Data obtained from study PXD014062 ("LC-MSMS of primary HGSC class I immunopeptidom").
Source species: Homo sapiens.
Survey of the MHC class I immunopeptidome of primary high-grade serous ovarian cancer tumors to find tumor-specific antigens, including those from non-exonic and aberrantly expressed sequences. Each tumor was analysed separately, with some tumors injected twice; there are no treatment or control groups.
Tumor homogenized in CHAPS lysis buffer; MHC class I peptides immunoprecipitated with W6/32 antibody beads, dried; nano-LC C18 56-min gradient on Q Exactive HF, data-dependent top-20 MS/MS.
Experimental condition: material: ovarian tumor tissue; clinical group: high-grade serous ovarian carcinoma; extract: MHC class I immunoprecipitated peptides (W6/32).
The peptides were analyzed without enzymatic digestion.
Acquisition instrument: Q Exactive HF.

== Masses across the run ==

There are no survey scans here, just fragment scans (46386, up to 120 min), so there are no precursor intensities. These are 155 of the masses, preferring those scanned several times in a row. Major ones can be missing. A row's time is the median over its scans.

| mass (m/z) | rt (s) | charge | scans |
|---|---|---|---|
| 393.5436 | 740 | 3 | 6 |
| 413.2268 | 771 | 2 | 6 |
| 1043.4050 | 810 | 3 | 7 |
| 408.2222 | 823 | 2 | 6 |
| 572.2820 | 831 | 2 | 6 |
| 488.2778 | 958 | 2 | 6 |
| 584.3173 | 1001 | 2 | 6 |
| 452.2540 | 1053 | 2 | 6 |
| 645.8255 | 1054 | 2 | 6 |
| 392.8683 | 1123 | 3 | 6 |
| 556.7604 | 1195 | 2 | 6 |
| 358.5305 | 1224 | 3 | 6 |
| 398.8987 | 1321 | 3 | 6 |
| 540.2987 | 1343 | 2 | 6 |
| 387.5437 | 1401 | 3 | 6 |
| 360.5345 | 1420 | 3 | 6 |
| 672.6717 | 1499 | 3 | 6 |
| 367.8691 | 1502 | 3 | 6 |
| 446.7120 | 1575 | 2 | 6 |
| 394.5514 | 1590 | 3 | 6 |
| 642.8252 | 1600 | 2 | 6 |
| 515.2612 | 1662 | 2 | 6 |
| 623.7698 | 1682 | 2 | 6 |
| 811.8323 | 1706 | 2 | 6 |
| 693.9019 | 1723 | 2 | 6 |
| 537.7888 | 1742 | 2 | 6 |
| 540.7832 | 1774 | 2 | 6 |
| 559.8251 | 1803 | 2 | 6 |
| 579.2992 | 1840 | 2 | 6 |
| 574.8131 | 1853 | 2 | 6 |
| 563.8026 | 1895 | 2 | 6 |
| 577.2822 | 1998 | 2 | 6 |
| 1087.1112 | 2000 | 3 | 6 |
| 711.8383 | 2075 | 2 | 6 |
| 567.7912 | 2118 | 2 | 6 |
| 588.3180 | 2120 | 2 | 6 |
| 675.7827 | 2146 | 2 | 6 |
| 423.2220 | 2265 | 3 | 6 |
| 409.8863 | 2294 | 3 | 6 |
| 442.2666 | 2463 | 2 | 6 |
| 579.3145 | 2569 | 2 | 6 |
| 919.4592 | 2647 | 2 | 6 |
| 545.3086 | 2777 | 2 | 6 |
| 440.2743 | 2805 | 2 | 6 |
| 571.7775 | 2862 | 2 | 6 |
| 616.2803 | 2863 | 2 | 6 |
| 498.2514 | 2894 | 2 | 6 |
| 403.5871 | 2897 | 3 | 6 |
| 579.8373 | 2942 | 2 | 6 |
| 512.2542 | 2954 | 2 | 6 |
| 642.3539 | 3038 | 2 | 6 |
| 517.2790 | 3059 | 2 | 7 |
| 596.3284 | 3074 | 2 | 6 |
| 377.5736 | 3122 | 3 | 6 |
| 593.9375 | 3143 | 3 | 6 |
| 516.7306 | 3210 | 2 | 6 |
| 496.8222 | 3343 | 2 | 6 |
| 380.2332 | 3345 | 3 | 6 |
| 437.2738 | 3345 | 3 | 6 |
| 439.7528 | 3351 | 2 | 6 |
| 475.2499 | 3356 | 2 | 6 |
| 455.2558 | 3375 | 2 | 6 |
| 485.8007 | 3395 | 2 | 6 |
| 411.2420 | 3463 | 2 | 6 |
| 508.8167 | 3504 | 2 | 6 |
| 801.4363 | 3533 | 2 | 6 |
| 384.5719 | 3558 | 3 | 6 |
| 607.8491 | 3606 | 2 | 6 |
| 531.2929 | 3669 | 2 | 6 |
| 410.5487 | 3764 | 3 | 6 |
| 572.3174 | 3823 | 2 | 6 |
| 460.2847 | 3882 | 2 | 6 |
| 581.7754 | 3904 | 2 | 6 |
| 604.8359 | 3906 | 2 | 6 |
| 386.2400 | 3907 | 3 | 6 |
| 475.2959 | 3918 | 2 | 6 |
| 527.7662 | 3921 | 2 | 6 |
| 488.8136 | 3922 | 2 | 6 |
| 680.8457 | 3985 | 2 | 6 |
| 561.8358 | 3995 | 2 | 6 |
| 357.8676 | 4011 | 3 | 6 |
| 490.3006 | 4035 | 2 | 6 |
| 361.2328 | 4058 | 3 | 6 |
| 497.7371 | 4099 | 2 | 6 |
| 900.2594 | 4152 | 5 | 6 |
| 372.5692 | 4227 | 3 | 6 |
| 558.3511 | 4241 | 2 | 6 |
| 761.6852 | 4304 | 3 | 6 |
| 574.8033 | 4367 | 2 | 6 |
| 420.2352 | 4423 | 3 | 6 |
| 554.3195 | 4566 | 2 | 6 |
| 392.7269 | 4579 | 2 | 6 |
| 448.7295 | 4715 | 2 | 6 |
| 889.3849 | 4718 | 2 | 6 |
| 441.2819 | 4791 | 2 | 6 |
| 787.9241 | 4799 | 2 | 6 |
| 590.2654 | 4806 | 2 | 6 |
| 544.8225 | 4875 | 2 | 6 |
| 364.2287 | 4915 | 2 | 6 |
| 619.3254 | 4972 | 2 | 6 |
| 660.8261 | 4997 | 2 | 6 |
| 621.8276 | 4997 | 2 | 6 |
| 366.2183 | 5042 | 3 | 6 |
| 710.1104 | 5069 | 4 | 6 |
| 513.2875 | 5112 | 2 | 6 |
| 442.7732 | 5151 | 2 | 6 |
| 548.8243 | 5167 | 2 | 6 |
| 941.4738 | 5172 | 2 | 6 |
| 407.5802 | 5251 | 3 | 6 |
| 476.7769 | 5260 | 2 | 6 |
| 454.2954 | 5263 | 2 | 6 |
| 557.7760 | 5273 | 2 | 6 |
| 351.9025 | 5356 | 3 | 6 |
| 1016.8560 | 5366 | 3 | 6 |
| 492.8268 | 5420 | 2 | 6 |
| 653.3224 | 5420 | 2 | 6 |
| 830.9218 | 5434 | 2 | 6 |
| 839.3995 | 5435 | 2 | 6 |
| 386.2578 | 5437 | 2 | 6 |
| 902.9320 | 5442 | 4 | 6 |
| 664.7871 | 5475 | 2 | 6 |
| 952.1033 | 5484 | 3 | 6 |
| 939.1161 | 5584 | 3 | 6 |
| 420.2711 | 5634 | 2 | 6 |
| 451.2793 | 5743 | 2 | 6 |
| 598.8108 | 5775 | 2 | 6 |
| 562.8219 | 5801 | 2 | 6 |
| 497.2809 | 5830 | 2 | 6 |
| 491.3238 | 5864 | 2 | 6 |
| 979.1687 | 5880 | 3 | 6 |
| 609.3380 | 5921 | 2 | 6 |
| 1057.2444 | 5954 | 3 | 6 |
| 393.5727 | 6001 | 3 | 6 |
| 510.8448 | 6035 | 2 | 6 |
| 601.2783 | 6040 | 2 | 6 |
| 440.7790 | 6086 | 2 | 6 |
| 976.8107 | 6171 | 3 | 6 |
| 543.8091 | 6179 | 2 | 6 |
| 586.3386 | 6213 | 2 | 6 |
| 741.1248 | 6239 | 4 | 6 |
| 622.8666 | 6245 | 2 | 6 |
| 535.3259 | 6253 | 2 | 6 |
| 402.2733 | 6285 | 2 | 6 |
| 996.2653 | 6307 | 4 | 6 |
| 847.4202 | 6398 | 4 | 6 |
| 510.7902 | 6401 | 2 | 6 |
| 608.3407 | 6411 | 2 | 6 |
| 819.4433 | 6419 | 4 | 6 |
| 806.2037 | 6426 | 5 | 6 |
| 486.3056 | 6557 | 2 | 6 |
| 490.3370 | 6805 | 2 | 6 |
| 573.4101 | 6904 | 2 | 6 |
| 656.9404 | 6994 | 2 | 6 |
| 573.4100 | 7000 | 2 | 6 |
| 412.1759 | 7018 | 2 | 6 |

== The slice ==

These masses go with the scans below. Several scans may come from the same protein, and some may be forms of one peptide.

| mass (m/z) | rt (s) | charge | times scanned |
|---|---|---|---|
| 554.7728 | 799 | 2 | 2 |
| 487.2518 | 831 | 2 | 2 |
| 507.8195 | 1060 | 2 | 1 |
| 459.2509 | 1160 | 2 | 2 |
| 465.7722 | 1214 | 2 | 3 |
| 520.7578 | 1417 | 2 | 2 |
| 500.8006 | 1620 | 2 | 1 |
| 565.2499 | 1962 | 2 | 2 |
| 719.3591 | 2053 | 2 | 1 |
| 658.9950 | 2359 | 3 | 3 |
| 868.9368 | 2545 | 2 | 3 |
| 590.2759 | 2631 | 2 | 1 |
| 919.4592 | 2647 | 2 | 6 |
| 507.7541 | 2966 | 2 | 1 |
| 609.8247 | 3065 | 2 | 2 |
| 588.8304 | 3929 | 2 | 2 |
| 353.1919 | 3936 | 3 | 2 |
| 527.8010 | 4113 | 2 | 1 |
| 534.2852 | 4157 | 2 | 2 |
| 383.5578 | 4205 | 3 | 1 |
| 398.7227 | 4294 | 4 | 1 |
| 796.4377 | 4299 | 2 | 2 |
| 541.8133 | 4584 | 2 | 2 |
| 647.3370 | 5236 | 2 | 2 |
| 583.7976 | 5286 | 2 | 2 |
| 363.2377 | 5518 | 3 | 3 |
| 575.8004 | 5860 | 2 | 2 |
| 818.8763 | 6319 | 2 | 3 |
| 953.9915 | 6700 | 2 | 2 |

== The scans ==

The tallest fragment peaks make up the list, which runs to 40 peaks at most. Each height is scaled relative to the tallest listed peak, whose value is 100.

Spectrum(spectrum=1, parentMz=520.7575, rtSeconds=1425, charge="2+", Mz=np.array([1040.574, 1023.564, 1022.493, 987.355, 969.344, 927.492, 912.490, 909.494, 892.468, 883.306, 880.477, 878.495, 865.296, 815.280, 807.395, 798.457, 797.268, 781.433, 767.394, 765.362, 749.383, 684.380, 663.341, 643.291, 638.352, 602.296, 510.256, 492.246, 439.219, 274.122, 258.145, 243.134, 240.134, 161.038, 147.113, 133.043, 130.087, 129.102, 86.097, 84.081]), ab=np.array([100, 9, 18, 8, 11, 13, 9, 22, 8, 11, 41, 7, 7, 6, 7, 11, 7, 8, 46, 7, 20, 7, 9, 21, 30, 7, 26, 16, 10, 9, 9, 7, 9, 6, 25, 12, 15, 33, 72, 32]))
Call: GCIEKAYEK
Est. probability: 99%
Protein: 26S proteasome non-ATPase regulatory subunit 8 (PSMD8, P48556)
What each peak is: 84.081 is imm(K-NH3), 86.097 is imm(L/I), 129.102 is y1-H2O, 130.087 is y1-NH3, 133.043 is a2, 147.113 is y1, 161.038 is b2, 243.134 is int(IE), 258.145 is y2-H2O, 274.122 is b3, 439.219 is y3, 492.246 is y8^2, 510.256 is y4, 602.296 is b6, 638.352 is y5, 749.383 is y6-H2O, 765.362 is b7, 767.394 is y6, 880.477 is y7

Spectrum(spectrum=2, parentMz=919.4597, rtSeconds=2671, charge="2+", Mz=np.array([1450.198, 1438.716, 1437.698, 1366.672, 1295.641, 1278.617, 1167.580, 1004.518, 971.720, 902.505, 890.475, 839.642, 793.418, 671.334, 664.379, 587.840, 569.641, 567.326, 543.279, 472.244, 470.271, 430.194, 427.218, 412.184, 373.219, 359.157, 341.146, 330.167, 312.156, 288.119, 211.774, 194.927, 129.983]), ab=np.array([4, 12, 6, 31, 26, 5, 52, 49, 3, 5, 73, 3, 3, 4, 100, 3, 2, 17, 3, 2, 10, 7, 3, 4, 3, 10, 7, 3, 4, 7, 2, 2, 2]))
Call: ISEAAAQYNPEPPPPRT
Est. probability: 99%
Protein: Calpain small subunit 1 (CAPNS1, P04632)
What each peak is: 288.119 is int(SEA), 312.156 is b3-H2O, 330.167 is b3, 341.146 is int(NPE), 359.157 is int(SEAA), 373.219 is y3, 470.271 is y4, 472.244 is b5, 543.279 is b6, 567.326 is y5, 664.379 is y6, 671.334 is b7, 793.418 is y7, 890.475 is y8, 1004.518 is y9, 1167.580 is y10, 1278.617 is y11-NH3, 1295.641 is y11, 1366.672 is y12

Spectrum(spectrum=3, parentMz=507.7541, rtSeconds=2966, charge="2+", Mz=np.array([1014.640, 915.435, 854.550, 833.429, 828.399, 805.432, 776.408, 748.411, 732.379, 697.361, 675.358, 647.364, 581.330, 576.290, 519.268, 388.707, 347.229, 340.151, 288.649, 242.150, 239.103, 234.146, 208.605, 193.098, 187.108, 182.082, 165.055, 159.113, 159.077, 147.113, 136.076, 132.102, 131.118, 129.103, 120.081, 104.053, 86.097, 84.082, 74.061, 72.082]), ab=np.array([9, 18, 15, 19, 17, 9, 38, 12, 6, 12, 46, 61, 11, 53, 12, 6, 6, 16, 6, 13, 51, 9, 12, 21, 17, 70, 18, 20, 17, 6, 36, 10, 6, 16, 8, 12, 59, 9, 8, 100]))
Call: RSFQGVTGY
Est. probability: 99%
Protein: Atrial natriuretic peptide receptor 1 (NPR1, P16066)
What each peak is: 72.082 is imm(V), 74.061 is imm(T), 120.081 is imm(F), 136.076 is imm(Y), 159.077 is int(TG), 182.082 is y1, 239.103 is y2, 288.649 is b5^2, 340.151 is y3, 388.707 is b7^2, 519.268 is b4, 576.290 is b5, 647.364 is a6, 675.358 is b6, 748.411 is a7, 776.408 is b7, 805.432 is a8, 833.429 is b8

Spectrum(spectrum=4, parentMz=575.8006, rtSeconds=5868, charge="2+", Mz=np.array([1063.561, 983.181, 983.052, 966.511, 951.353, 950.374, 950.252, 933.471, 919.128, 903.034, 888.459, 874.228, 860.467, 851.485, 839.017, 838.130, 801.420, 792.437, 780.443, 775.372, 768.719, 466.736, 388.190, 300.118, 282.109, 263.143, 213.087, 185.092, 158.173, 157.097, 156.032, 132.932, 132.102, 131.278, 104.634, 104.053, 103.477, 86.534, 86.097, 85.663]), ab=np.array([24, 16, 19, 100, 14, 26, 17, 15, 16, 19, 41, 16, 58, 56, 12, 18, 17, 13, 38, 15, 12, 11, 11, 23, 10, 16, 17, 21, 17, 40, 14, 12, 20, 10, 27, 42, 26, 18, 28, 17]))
Call: SPDAFRTLML
Est. probability: 99%
Protein: Atrial natriuretic peptide receptor 1 (NPR1, P16066)
What each peak is: 86.097 is imm(L/I), 104.053 is imm(M), 132.102 is y1, 157.097 is a2, 185.092 is b2, 213.087 is int(PD), 263.143 is y2, 282.109 is b3-H2O, 300.118 is b3, 388.190 is b7^2, 775.372 is b7, 780.443 is y6, 851.485 is y7, 860.467 is a8, 888.459 is b8, 966.511 is y8, 1063.561 is y9

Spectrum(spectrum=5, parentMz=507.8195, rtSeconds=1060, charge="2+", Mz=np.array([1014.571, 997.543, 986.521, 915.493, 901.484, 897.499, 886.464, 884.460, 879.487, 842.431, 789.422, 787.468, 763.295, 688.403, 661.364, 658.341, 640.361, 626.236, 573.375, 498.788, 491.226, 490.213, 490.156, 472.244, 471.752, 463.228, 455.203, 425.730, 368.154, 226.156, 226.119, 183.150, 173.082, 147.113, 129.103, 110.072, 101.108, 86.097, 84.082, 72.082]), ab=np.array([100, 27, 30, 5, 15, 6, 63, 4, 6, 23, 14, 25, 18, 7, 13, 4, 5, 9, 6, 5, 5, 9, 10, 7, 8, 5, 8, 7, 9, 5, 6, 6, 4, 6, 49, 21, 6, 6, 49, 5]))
Call: KVVDLANKK
Est. probability: 90%
Protein: Epithelial splicing regulatory protein 1 (ESRP1, Q6NXG1)
What each peak is: 72.082 is imm(V), 84.082 is imm(K-NH3), 86.097 is imm(L/I), 101.108 is a1, 129.103 is y1-H2O, 147.113 is y1, 573.375 is y5, 688.403 is y6, 787.468 is y7

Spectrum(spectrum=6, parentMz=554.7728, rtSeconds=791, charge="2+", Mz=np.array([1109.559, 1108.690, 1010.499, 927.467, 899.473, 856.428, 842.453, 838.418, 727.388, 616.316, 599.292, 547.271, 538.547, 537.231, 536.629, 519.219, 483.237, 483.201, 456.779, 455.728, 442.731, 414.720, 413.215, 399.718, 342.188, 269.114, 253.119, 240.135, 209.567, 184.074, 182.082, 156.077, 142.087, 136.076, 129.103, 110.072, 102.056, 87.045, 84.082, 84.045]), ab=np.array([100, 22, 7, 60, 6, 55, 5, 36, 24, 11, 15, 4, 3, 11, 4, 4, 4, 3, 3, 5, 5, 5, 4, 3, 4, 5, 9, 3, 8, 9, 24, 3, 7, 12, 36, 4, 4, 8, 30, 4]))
Call: GQRQEKEAY
Est. probability: 99%
Protein: Arf-GAP with coiled-coil, ANK repeat and PH domain-containing protein 2 (ACAP2, Q15057)
What each peak is: 84.045 is imm(E-H2O), 84.082 is imm(K-NH3), 102.056 is imm(E), 136.076 is imm(Y), 182.082 is y1, 253.119 is y2, 342.188 is b3, 455.728 is b8-NH3^2, 599.292 is b5, 727.388 is b6, 838.418 is b7-H2O, 856.428 is b7, 899.473 is a8, 927.467 is b8

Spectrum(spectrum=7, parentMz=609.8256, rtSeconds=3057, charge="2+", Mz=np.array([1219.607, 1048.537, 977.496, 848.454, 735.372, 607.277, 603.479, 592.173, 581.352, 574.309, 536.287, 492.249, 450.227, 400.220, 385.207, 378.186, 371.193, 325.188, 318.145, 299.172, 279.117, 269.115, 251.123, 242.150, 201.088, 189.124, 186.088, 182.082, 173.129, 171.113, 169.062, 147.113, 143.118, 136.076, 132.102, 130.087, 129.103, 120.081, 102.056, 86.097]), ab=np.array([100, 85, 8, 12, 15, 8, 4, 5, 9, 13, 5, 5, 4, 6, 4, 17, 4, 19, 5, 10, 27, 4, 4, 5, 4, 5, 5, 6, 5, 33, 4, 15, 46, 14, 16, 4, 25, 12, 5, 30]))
Call: AVAELKDCIEK
Est. probability: 99%
Protein: RWD domain-containing protein 2B (RWDD2B, P57060)
What each peak is: 86.097 is imm(L/I), 102.056 is imm(E), 129.103 is y1-H2O, 130.087 is y1-NH3, 143.118 is a2, 147.113 is y1, 171.113 is b2, 201.088 is int(AE), 242.150 is b3, 371.193 is b4, 492.249 is y4, 574.309 is y10^2, 607.277 is y5, 735.372 is y6, 848.454 is y7, 977.496 is y8, 1048.537 is y9

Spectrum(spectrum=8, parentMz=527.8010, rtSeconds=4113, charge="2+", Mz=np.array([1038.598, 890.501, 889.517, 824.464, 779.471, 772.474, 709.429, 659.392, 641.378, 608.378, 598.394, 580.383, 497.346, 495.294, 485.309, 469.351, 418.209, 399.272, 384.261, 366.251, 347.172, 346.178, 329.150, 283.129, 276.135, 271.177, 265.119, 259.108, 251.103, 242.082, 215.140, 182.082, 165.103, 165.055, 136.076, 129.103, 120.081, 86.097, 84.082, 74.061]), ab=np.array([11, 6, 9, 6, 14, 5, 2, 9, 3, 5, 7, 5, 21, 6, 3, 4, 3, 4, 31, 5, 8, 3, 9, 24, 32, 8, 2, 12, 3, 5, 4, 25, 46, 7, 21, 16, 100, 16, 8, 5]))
Call: FQAAKIITY
Est. probability: 99%
Protein: Atrial natriuretic peptide receptor 1 (NPR1, P16066)
What each peak is: 74.061 is imm(T), 84.082 is imm(K-NH3), 86.097 is imm(L/I), 120.081 is imm(F), 136.076 is imm(Y), 182.082 is y1, 215.140 is int(IT), 259.108 is b2-NH3, 265.119 is y2-H2O, 271.177 is int(AAK), 276.135 is b2, 283.129 is y2, 347.172 is b3, 384.261 is int(AAKI), 418.209 is b4, 641.378 is b6-H2O, 659.392 is b6, 772.474 is b7, 779.471 is y7, 889.517 is y8-H2O, 890.501 is y8-NH3

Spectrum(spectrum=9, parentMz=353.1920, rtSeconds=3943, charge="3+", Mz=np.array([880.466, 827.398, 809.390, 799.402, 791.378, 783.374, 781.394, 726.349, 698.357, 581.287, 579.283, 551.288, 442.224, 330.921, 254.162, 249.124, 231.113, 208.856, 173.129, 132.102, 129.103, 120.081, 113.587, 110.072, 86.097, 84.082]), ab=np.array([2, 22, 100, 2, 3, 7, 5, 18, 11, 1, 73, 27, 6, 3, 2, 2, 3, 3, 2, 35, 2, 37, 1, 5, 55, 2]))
Call: RPMGHFTVL
Est. probability: 99%
Protein: Paraneoplastic antigen-like protein 6A (PNMA6A, P0CW24)
What each peak is: 86.097 is imm(L/I), 110.072 is imm(H), 120.081 is imm(F), 132.102 is y1, 231.113 is int(FT-H2O), 249.124 is int(FT), 254.162 is b2, 442.224 is b4, 551.288 is a5, 579.283 is b5, 698.357 is a6, 726.349 is b6, 799.402 is a7, 809.390 is b7-H2O, 827.398 is b7

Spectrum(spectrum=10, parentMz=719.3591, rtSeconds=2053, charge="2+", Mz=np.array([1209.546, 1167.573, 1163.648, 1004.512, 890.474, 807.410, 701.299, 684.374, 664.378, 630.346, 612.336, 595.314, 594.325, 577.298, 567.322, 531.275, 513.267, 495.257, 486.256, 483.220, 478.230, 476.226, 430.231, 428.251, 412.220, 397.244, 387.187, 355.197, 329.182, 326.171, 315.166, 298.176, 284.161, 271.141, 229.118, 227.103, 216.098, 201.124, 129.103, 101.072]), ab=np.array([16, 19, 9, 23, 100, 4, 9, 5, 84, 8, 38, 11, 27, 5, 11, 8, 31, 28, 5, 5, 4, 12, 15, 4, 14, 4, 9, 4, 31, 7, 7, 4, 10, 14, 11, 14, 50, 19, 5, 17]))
Relative to scan 2, the neutral mass is about 400.20 Da lighter. Recurring here: scan 2's y5, y6, y8, y9 and y10. Shifted by that mass: that scan's b7 to 271.141 (b3 here).
Call: AAQYNPEPPPPRT
Est. probability: 90%
Protein: Calpain small subunit 1 (CAPNS1, P04632)
What each peak is: 101.072 is imm(Q), 271.141 is b3, 567.322 is y5, 664.378 is y6, 890.474 is y8, 1004.512 is y9, 1167.573 is y10

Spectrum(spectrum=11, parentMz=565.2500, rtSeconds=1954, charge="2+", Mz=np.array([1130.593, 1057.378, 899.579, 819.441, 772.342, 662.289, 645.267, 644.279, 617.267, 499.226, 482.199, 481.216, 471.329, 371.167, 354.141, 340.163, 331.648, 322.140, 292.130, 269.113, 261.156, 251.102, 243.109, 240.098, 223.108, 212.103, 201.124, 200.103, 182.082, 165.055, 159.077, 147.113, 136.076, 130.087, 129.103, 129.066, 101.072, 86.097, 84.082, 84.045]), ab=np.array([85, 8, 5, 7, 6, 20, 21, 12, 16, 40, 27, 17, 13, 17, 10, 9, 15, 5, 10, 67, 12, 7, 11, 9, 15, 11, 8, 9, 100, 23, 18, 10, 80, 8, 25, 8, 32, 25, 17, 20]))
Call: QQNQYQASY
Est. probability: 99%
Protein: Caprin-1 (CAPRIN1, Q14444)
What each peak is: 84.045 is imm(Q-NH3), 101.072 is a1, 136.076 is imm(Y), 159.077 is int(AS), 182.082 is y1, 200.103 is int(QA), 240.098 is b2-NH3, 243.109 is int(QN), 251.102 is y2-H2O, 269.113 is y2, 292.130 is int(QY), 322.140 is y3-H2O, 354.141 is b3-NH3, 371.167 is b3, 481.216 is b4-H2O, 482.199 is b4-NH3, 499.226 is b4, 644.279 is b5-H2O, 645.267 is b5-NH3, 662.289 is b5, 772.342 is b6-H2O

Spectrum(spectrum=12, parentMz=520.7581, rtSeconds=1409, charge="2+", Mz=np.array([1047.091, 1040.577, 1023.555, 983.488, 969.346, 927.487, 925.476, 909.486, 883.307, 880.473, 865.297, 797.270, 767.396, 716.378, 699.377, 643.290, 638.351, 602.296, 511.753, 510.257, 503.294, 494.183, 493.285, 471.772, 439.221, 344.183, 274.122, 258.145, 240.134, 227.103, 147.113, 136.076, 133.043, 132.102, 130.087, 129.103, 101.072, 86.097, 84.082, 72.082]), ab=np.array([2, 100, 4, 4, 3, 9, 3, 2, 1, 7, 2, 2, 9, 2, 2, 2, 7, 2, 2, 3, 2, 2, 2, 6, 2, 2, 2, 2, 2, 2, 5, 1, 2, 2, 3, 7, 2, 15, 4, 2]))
The same precursor as scan 1 and at about the same time. The peaks in common include scan 1's b3, b6, y1, y3, y4, y5, y6 and y7.
Call: GCIEKAYEK
Est. probability: 99%
Protein: 26S proteasome non-ATPase regulatory subunit 8 (PSMD8, P48556)
What each peak is: 84.082 is imm(K-NH3), 86.097 is imm(L/I), 129.103 is y1-H2O, 130.087 is y1-NH3, 133.043 is a2, 136.076 is imm(Y), 147.113 is y1, 258.145 is y2-H2O, 274.122 is b3, 439.221 is y3, 510.257 is y4, 511.753 is precursor-H2O^2, 602.296 is b6, 638.351 is y5, 767.396 is y6, 880.473 is y7, 983.488 is y8

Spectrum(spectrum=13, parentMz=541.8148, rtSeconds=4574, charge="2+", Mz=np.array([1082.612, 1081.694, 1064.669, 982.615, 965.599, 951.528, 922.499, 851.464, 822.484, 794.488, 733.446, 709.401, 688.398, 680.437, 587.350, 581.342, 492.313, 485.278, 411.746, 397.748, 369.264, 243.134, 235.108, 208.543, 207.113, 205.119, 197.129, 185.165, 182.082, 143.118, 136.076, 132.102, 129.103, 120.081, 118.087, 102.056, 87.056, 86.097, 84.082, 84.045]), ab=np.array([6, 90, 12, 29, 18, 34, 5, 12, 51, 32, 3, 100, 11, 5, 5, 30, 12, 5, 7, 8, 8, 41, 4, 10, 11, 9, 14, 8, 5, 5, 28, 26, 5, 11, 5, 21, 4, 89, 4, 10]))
Call: LVRPDQLEL
Est. probability: 99%
Protein: Epithelial splicing regulatory protein 1 (ESRP1, Q6NXG1)
What each peak is: 84.045 is imm(E-H2O), 86.097 is imm(L/I), 102.056 is imm(E), 132.102 is y1, 185.165 is a2, 243.134 is y2-H2O, 369.264 is b3, 411.746 is b7^2, 485.278 is y8^2, 581.342 is b5, 709.401 is b6, 794.488 is a7, 822.484 is b7, 951.528 is b8

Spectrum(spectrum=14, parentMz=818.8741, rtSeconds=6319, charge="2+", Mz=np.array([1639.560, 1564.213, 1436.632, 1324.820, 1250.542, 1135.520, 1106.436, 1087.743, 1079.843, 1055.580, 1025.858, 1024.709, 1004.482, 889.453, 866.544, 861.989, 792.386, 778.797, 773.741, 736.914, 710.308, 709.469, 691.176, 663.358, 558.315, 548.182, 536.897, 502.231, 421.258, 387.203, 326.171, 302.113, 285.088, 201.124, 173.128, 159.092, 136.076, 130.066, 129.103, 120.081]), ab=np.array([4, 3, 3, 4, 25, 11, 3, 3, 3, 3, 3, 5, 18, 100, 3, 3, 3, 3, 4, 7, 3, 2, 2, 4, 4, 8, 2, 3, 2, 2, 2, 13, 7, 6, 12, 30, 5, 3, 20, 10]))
Call: SLWDMDPENGAFRV
Est. probability: 99%
Protein: Atrial natriuretic peptide receptor 1 (NPR1, P16066)
What each peak is: 120.081 is imm(F), 159.092 is imm(W), 173.128 is a2, 201.124 is b2, 302.113 is int(WD), 387.203 is b3, 421.258 is y3, 502.231 is b4, 548.182 is int(WDMD), 663.358 is y6, 710.308 is y12-NH3^2, 889.453 is y8, 1004.482 is y9, 1135.520 is y10, 1250.542 is y11, 1436.632 is y12

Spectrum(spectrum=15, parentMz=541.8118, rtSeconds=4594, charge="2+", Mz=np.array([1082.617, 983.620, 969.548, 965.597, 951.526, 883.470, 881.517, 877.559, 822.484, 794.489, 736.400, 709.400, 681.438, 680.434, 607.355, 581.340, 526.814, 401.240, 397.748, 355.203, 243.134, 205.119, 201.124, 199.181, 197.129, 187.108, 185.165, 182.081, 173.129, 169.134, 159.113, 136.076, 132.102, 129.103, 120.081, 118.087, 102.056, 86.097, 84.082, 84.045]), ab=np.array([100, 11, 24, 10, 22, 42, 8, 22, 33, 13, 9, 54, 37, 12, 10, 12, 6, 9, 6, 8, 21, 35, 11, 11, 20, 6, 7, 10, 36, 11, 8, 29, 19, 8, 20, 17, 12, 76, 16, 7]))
Same precursor as scan 13 and at about the same time. The peaks in common include that scan's b5, b6, b7, b8 and y1.
Call: LVRPDQLEL
Est. probability: 98%
Protein: Epithelial splicing regulatory protein 1 (ESRP1, Q6NXG1)
What each peak is: 84.045 is imm(E-H2O), 86.097 is imm(L/I), 102.056 is imm(E), 132.102 is y1, 185.165 is a2, 243.134 is y2-H2O, 355.203 is b6^2, 581.340 is b5, 709.400 is b6, 794.489 is a7, 822.484 is b7, 951.526 is b8, 1082.617 is precursor

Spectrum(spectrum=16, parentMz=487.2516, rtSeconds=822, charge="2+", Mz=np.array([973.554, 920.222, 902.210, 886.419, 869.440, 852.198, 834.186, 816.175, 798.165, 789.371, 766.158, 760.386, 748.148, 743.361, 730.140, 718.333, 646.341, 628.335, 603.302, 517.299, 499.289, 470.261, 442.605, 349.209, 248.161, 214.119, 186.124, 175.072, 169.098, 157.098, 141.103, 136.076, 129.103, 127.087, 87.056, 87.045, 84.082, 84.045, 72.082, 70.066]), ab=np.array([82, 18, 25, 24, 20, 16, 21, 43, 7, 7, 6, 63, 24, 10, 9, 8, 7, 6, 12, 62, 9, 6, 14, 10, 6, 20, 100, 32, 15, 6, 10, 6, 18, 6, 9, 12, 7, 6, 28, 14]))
Call: NVNEPATTK
Est. probability: 99%
Protein: Dihydroxyacetone phosphate acyltransferase (GNPAT, O15228)
What each peak is: 70.066 is imm(P), 72.082 is imm(V), 84.045 is imm(E-H2O), 84.082 is imm(K-NH3), 87.056 is a1, 129.103 is y1-H2O, 141.103 is int(PA-CO), 169.098 is int(PA), 186.124 is a2, 214.119 is b2, 248.161 is y2, 349.209 is y3, 499.289 is y5-H2O, 517.299 is y5, 628.335 is y6-H2O, 646.341 is y6, 743.361 is y7-NH3, 760.386 is y7

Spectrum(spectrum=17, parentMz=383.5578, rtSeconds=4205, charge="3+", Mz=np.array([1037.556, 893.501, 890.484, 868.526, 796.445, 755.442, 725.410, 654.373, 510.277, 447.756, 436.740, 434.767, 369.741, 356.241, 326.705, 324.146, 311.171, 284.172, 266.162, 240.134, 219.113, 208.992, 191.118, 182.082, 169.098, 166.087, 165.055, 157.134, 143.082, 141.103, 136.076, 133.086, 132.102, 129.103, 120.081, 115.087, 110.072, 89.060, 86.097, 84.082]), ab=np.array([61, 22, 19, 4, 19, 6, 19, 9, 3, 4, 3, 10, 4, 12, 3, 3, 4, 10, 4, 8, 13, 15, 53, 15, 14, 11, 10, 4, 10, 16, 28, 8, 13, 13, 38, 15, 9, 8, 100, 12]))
Call: AALPAAALWHK
Est. probability: 99%
Protein: Antigen peptide transporter 1 (TAP1, Q03518)
What each peak is: 84.082 is imm(K-NH3), 86.097 is imm(L/I), 110.072 is imm(H), 115.087 is a2, 129.103 is y1-H2O, 143.082 is b2, 240.134 is int(PAA), 266.162 is y2-H2O, 284.172 is y2, 311.171 is int(PAAA), 654.373 is y5, 725.410 is y6, 796.445 is y7, 893.501 is y8

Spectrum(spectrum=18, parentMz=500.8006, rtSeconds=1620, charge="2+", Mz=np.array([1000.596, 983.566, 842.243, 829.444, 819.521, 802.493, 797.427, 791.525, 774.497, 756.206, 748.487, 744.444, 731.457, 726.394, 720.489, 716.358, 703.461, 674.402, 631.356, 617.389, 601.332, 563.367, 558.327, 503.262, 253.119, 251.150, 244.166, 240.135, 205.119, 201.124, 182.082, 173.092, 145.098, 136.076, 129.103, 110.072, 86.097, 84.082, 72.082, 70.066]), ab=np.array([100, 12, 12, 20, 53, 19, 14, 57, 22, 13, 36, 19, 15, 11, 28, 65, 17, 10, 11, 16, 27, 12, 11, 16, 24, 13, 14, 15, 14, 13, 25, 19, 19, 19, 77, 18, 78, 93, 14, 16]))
Call: KQLKHLAY
Est. probability: 99%
Protein: Atrial natriuretic peptide receptor 1 (NPR1, P16066)
What each peak is: 84.082 is imm(K-NH3), 86.097 is imm(L/I), 110.072 is imm(H), 136.076 is imm(Y), 182.082 is y1, 240.135 is b2-NH3, 253.119 is y2, 503.262 is y4, 617.389 is b5-H2O, 631.356 is y5, 720.489 is a6, 731.457 is b6-NH3, 744.444 is y6, 748.487 is b6, 791.525 is a7, 802.493 is b7-NH3, 819.521 is b7, 1000.596 is precursor

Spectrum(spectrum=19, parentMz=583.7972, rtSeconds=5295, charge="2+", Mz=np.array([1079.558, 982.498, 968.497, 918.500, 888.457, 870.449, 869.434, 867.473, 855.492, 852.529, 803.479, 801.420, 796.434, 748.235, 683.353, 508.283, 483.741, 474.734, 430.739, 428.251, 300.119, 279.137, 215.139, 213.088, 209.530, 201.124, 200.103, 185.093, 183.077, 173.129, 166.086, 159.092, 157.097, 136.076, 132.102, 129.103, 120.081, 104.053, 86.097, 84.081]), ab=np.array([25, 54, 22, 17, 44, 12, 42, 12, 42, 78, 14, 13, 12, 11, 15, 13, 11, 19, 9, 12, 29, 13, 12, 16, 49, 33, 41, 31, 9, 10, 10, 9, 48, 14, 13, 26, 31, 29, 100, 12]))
Compared with scan 4, this peptide measures about 15.99 Da heavier. Recurring here: that scan's b2, b3, b8 and y1. Moved by the same mass: that scan's y2 to 279.137, y6 to 796.434, y7 to 867.473, y8 to 982.498, y9 to 1079.558.
Call: SPDAFRTLM(+15.99)L
Est. probability: 99%
Protein: Atrial natriuretic peptide receptor 1 (NPR1, P16066)
What each peak is: 86.097 is imm(L/I), 104.053 is imm(M), 120.081 is imm(F), 132.102 is y1, 157.097 is a2, 185.093 is b2, 213.088 is int(PD), 215.139 is y2-CH4SO, 279.137 is y2, 300.119 is b3, 796.434 is y6, 803.479 is y7-CH4SO, 867.473 is y7, 870.449 is b8-H2O, 888.457 is b8, 918.500 is y8-CH4SO, 982.498 is y8, 1079.558 is y9

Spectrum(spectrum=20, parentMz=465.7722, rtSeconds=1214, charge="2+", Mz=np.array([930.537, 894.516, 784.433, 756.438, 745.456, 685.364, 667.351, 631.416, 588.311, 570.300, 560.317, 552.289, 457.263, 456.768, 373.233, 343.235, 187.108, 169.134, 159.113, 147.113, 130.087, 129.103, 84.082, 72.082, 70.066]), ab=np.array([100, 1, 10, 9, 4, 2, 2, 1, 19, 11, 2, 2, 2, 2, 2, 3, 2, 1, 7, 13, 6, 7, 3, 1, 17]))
Call: RSLGSSPVK
Est. probability: 90%
Protein: Retroelement silencing factor 1 (RESF1, Q9HCM1)
What each peak is: 70.066 is imm(P), 72.082 is imm(V), 84.082 is imm(K-NH3), 129.103 is y1-H2O, 130.087 is y1-NH3, 147.113 is y1, 343.235 is y3, 456.768 is precursor-H2O^2, 457.263 is precursor-NH3^2, 560.317 is a6, 570.300 is b6-H2O, 588.311 is b6, 667.351 is b7-H2O, 685.364 is b7, 756.438 is a8, 784.433 is b8, 930.537 is precursor

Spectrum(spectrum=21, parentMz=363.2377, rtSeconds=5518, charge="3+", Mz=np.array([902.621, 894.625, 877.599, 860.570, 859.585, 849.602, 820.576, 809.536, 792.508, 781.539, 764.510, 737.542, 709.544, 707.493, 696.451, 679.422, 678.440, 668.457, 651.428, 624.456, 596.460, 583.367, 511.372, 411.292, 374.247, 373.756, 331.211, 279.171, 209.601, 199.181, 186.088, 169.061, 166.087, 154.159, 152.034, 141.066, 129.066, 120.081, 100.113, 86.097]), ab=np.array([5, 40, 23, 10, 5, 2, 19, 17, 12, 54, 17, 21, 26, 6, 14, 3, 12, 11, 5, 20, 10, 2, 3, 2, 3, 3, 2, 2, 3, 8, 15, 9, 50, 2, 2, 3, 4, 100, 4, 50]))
Call: GQIRKLLLF
Est. probability: 99%
Protein: 17S U2 SnRNP complex component HTATSF1 (HTATSF1, O43719)
What each peak is: 86.097 is imm(L/I), 120.081 is imm(F), 166.087 is y1, 169.061 is b2-NH3, 186.088 is b2, 279.171 is y2, 374.247 is y3-H2O, 511.372 is int(IRKL), 583.367 is b5, 668.457 is a6, 678.440 is b6-H2O, 679.422 is b6-NH3, 696.451 is b6, 781.539 is a7, 792.508 is b7-NH3, 809.536 is b7, 902.621 is y7

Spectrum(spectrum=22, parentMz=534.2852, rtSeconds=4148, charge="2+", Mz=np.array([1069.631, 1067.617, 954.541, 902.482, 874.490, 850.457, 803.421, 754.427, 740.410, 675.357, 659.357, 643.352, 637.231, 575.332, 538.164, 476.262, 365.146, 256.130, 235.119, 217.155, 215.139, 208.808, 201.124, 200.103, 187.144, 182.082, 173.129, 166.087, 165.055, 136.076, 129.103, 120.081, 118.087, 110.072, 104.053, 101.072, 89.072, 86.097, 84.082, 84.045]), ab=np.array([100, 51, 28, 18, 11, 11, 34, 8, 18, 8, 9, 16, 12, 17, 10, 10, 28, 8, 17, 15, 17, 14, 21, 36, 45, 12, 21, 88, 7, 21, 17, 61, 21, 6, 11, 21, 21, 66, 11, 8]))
Call: AQQPHIAGVF
Est. probability: 99%
Protein: Pumilio homolog 2 (PUM2, Q8TB72)
What each peak is: 84.045 is imm(Q-NH3), 86.097 is imm(L/I), 101.072 is imm(Q), 110.072 is imm(H), 120.081 is imm(F), 166.087 is y1, 200.103 is b2, 476.262 is int(QPHI), 575.332 is int(PHIAGV), 643.352 is y6, 675.357 is b6, 740.410 is y7, 803.421 is b8, 874.490 is a9, 902.482 is b9

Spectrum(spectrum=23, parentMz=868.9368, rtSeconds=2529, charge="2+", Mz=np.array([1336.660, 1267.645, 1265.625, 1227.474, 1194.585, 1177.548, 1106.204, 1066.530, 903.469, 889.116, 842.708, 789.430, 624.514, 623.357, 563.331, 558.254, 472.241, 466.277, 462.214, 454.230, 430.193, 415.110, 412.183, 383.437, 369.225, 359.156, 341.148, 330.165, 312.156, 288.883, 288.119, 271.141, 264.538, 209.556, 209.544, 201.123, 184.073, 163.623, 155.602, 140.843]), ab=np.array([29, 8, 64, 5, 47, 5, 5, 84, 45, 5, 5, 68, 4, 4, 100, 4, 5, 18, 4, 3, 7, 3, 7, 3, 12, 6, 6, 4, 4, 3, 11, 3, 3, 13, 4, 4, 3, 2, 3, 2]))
Compared with scan 2, this peptide measures about 101.05 Da lighter. Recurring here: that scan's b3 and b5. Shifted by that mass: that scan's y4 to 369.225 (y3 here), y5 to 466.277 (y4 here), y6 to 563.331 (y5 here), y8 to 789.430 (y7 here), y9 to 903.469 (y8 here).
Call: ISEAAAQYNPEPPPPR
Est. probability: 99%
Protein: Calpain small subunit 1 (CAPNS1, P04632)
What each peak is: 201.123 is b2, 271.141 is int(AAQ), 288.119 is int(SEA), 312.156 is b3-H2O, 330.165 is b3, 341.148 is int(NPE), 359.156 is int(SEAA), 369.225 is y3, 454.230 is b5-H2O, 466.277 is y4, 472.241 is b5, 563.331 is y5, 789.430 is y7, 903.469 is y8, 1066.530 is y9, 1177.548 is y10-NH3, 1194.585 is y10, 1265.625 is y11, 1336.660 is y12

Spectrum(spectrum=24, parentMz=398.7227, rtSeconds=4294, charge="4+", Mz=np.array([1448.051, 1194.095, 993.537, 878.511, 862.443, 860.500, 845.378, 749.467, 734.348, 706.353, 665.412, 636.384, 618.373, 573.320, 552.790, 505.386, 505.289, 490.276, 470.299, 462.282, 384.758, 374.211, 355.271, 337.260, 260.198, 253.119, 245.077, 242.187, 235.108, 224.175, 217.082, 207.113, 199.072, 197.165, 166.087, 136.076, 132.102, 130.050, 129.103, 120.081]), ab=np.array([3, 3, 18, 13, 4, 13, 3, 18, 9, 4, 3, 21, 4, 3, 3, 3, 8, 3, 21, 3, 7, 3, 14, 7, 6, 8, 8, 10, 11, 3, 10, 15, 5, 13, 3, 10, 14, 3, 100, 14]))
Call: KLLDEDEIRGYKL
Est. probability: 99%
Protein: 17S U2 SnRNP complex component HTATSF1 (HTATSF1, O43719)
What each peak is: 132.102 is y1, 136.076 is imm(Y), 217.082 is int(DE-CO), 224.175 is b2-H2O, 242.187 is b2, 245.077 is int(DE), 260.198 is y2, 337.260 is b3-H2O, 355.271 is b3, 470.299 is b4, 490.276 is int(IRGY), 505.289 is int(RGYK), 552.790 is y9-H2O^2, 636.384 is y5, 749.467 is y6, 860.500 is y7-H2O, 878.511 is y7, 993.537 is y8

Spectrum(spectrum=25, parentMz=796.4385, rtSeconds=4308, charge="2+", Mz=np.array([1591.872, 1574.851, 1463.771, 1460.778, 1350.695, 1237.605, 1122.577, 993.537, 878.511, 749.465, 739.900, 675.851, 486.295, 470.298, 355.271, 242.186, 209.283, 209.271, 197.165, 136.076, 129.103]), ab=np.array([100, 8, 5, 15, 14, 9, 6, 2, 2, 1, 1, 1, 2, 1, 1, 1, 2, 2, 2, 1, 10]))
The same neutral mass as scan 24, at another charge and at about the same time. The peaks in common include that scan's b2, b3, b4, y6, y7 and y8.
Call: KLLDEDEIRGYKL
Est. probability: 99%
Protein: 17S U2 SnRNP complex component HTATSF1 (HTATSF1, O43719)
What each peak is: 136.076 is imm(Y), 242.186 is b2, 355.271 is b3, 470.298 is b4, 675.851 is y11^2, 749.465 is y6, 878.511 is y7, 993.537 is y8, 1122.577 is y9, 1237.605 is y10, 1350.695 is y11, 1460.778 is b12, 1463.771 is y12, 1591.872 is precursor

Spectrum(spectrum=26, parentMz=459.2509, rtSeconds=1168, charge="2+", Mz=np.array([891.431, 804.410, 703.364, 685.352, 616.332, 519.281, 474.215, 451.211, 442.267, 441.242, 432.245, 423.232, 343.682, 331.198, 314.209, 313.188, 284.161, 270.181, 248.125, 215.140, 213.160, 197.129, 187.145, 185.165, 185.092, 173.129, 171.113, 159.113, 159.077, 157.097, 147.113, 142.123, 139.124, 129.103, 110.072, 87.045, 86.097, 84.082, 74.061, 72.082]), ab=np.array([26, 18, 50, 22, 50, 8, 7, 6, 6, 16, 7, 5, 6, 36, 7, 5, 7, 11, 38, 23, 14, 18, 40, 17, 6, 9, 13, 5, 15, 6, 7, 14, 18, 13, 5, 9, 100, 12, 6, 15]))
Call: ITSPSTPSK
Est. probability: 99%
Protein: Ubiquitin carboxyl-terminal hydrolase 37 (USP37, Q86T82)
What each peak is: 74.061 is imm(T), 84.082 is imm(K-NH3), 86.097 is imm(L/I), 129.103 is y1-H2O, 147.113 is y1, 157.097 is int(SP-CO), 185.092 is int(SP), 187.145 is a2, 197.129 is b2-H2O, 215.140 is b2, 284.161 is b3-H2O, 313.188 is y3-H2O, 331.198 is y3, 432.245 is y4, 519.281 is y5, 616.332 is y6, 685.352 is y7-H2O, 703.364 is y7, 804.410 is y8

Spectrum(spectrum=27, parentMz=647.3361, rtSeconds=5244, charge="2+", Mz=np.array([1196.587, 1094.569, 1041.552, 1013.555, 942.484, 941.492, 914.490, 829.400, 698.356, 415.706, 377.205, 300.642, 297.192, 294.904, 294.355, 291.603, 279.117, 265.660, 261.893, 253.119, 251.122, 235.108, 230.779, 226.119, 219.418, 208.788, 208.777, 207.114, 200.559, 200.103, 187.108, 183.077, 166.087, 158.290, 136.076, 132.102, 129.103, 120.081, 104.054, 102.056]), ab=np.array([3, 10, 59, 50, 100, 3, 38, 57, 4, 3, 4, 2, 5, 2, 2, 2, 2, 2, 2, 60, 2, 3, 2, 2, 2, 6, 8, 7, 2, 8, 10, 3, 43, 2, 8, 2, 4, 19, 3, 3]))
Call: AQLNRDMIVSF
Est. probability: 98%
Protein: Derlin-1 (DERL1, Q9BUN8)
What each peak is: 104.054 is imm(M), 120.081 is imm(F), 166.087 is y1, 183.077 is b2-NH3, 187.108 is int(VS), 200.103 is b2, 235.108 is y2-H2O, 253.119 is y2, 698.356 is b6, 829.400 is b7, 914.490 is a8, 942.484 is b8, 1013.555 is a9, 1041.552 is b9, 1094.569 is y9

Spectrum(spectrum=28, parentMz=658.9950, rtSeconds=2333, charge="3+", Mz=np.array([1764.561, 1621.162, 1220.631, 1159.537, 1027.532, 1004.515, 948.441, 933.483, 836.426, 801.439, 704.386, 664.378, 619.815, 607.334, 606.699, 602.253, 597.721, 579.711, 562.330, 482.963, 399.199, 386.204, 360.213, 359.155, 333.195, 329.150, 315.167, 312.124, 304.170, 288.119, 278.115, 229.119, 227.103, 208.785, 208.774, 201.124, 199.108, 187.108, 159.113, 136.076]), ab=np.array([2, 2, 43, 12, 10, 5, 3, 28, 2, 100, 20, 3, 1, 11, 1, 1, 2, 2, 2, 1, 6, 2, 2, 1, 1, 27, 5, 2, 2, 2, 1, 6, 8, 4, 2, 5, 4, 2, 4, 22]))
Compared with scan 2, this peptide measures about 137.06 Da heavier. Moved by the same mass: that scan's y4 to 607.334 (y5 here), y5 to 704.386 (y6 here), y6 to 801.439 (y7 here), y8 to 1027.532 (y9 here).
Call: ISEAAAQYNPEPPPPRTH
Est. probability: 90%
Protein: Calpain small subunit 1 (CAPNS1, P04632)
What each peak is: 136.076 is imm(Y), 199.108 is int(PE-CO), 201.124 is b2, 227.103 is int(PE), 278.115 is int(YN), 288.119 is int(SEA), 304.170 is y5^2, 359.155 is int(SEAA), 607.334 is y5, 704.386 is y6, 801.439 is y7, 948.441 is b9, 1027.532 is y9

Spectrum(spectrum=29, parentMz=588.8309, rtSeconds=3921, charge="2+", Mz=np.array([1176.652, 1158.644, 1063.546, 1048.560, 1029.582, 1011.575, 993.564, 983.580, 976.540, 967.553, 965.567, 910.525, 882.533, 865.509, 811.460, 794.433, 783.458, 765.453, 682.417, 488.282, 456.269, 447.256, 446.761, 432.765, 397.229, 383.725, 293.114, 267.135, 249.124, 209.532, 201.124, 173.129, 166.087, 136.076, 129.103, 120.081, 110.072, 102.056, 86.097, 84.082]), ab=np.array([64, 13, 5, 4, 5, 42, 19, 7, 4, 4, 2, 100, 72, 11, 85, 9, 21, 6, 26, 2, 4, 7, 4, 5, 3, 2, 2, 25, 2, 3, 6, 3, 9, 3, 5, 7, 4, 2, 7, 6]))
Call: KLRFHEVTF
Est. probability: 99%
Protein: Retroelement silencing factor 1 (RESF1, Q9HCM1)
What each peak is: 84.082 is imm(K-NH3), 86.097 is imm(L/I), 102.056 is imm(E), 110.072 is imm(H), 120.081 is imm(F), 166.087 is y1, 173.129 is int(VT-CO), 201.124 is int(VT), 249.124 is y2-H2O, 267.135 is y2, 397.229 is b6-H2O^2, 446.761 is b7-H2O^2, 447.256 is b7-NH3^2, 682.417 is b5, 794.433 is b6-NH3, 811.460 is b6, 882.533 is a7, 910.525 is b7, 983.580 is a8, 993.564 is b8-H2O, 1011.575 is b8, 1048.560 is y8, 1176.652 is precursor

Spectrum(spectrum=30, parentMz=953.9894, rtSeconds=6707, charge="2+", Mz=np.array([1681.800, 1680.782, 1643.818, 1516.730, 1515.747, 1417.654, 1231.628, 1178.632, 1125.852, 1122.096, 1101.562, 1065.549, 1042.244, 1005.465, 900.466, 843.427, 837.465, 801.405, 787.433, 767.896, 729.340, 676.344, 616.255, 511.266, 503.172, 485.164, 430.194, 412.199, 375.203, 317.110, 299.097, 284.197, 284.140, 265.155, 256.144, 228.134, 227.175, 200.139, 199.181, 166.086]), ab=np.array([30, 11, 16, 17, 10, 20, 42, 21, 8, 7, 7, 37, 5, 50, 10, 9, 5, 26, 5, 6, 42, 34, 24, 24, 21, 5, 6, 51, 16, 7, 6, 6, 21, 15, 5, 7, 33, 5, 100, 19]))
Call: IIGGSDADIKNFPWQVF
Est. probability: 90%
Protein: Complement C1s subcomponent (C1S, P09871)
What each peak is: 166.086 is y1, 199.181 is a2, 200.139 is int(QV-CO), 227.175 is b2, 228.134 is int(QV), 256.144 is int(PW-CO), 265.155 is y2, 284.140 is int(PW), 284.197 is b3, 317.110 is int(GGSD), 375.203 is y3-H2O, 412.199 is int(PWQ), 511.266 is int(PWQV), 676.344 is y5, 729.340 is b8, 1065.549 is y8, 1178.632 is y9, 1231.628 is b12

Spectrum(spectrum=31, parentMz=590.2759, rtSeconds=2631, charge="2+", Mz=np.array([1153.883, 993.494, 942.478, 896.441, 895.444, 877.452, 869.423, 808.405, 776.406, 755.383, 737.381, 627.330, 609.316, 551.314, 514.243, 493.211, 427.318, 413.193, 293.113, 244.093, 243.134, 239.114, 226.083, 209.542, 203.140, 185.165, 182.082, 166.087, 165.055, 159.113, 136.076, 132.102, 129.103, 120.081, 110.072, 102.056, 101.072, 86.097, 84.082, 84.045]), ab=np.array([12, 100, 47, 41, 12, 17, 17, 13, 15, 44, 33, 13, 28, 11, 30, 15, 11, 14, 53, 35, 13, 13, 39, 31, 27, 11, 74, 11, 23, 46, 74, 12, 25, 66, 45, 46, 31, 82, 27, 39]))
Call: FQHTLQNEY
Est. probability: 99%
Protein: Retinoblastoma-associated protein (RB1, P06400)
What each peak is: 84.045 is imm(E-H2O), 86.097 is imm(L/I), 101.072 is imm(Q), 102.056 is imm(E), 110.072 is imm(H), 120.081 is imm(F), 136.076 is imm(Y), 182.082 is y1, 226.083 is int(NE-H2O), 239.114 is int(HT), 244.093 is int(NE), 293.113 is y2-H2O, 413.193 is b3, 514.243 is b4, 609.316 is b5-H2O, 627.330 is b5, 737.381 is b6-H2O, 755.383 is b6, 869.423 is b7

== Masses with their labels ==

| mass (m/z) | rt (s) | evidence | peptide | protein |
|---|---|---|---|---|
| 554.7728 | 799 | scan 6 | GQRQEKEAY | ACAP2 |
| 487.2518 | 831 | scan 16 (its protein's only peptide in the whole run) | NVNEPATTK | GNPAT (rests on one peptide) |
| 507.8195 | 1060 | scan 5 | KVVDLANKK | ESRP1 |
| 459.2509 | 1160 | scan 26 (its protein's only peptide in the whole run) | ITSPSTPSK | USP37 (rests on one peptide) |
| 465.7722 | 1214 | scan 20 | RSLGSSPVK | RESF1 |
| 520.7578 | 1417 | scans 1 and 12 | GCIEKAYEK | PSMD8 |
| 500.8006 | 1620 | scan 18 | KQLKHLAY | NPR1 |
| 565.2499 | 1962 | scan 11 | QQNQYQASY | CAPRIN1 |
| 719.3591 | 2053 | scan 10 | AAQYNPEPPPPRT | CAPNS1 |
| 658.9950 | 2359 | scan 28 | ISEAAAQYNPEPPPPRTH | CAPNS1 |
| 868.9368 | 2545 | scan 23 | ISEAAAQYNPEPPPPR | CAPNS1 |
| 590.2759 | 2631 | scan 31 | FQHTLQNEY | RB1 |
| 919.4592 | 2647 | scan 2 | ISEAAAQYNPEPPPPRT | CAPNS1 |
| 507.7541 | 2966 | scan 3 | RSFQGVTGY | NPR1 |
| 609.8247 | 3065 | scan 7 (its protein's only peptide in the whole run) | AVAELKDCIEK | RWDD2B (rests on one peptide) |
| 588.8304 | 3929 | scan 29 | KLRFHEVTF | RESF1 |
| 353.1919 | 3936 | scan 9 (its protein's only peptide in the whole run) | RPMGHFTVL | PNMA6A (rests on one peptide) |
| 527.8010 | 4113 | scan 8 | FQAAKIITY | NPR1 |
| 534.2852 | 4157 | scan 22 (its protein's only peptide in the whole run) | AQQPHIAGVF | PUM2 (rests on one peptide) |
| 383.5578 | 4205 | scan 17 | AALPAAALWHK | TAP1 |
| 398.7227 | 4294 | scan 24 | KLLDEDEIRGYKL | HTATSF1 |
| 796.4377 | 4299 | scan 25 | KLLDEDEIRGYKL | HTATSF1 |
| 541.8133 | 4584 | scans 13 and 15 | LVRPDQLEL | ESRP1 |
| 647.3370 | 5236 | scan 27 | AQLNRDMIVSF | DERL1 |
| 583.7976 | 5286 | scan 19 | SPDAFRTLM(+15.99)L | NPR1 |
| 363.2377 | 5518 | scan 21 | GQIRKLLLF | HTATSF1 |
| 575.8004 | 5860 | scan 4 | SPDAFRTLML | NPR1 |
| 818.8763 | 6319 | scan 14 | SLWDMDPENGAFRV | NPR1 |
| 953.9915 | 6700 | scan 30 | IIGGSDADIKNFPWQVF | C1S |

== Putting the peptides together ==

- Scans 2, 10, 23 and 28: 4 peptides of Calpain small subunit 1 (CAPNS1, P04632). These scans cover residues 69-86 of its 268 residues.
- Scans 3, 4, 8, 14, 18 and 19: 5 peptides of Atrial natriuretic peptide receptor 1 (NPR1, P16066). These scans cover residues 247-256, 306-314, 327-334, 387-395 and 409-422 of its 1061 residues.
- Scans 5, 13 and 15: 2 peptides of Epithelial splicing regulatory protein 1 (ESRP1, Q6NXG1). These scans cover residues 36-44 and 52-60 of its 681 residues.
- Scans 20 and 29: 2 peptides of Retroelement silencing factor 1 (RESF1, Q9HCM1). These scans cover residues 1296-1304 and 1739-1747 of its 1747 residues.
- Scans 21, 24 and 25: 2 peptides of 17S U2 SnRNP complex component HTATSF1 (HTATSF1, O43719). These scans cover residues 199-211 and 299-307 of its 755 residues.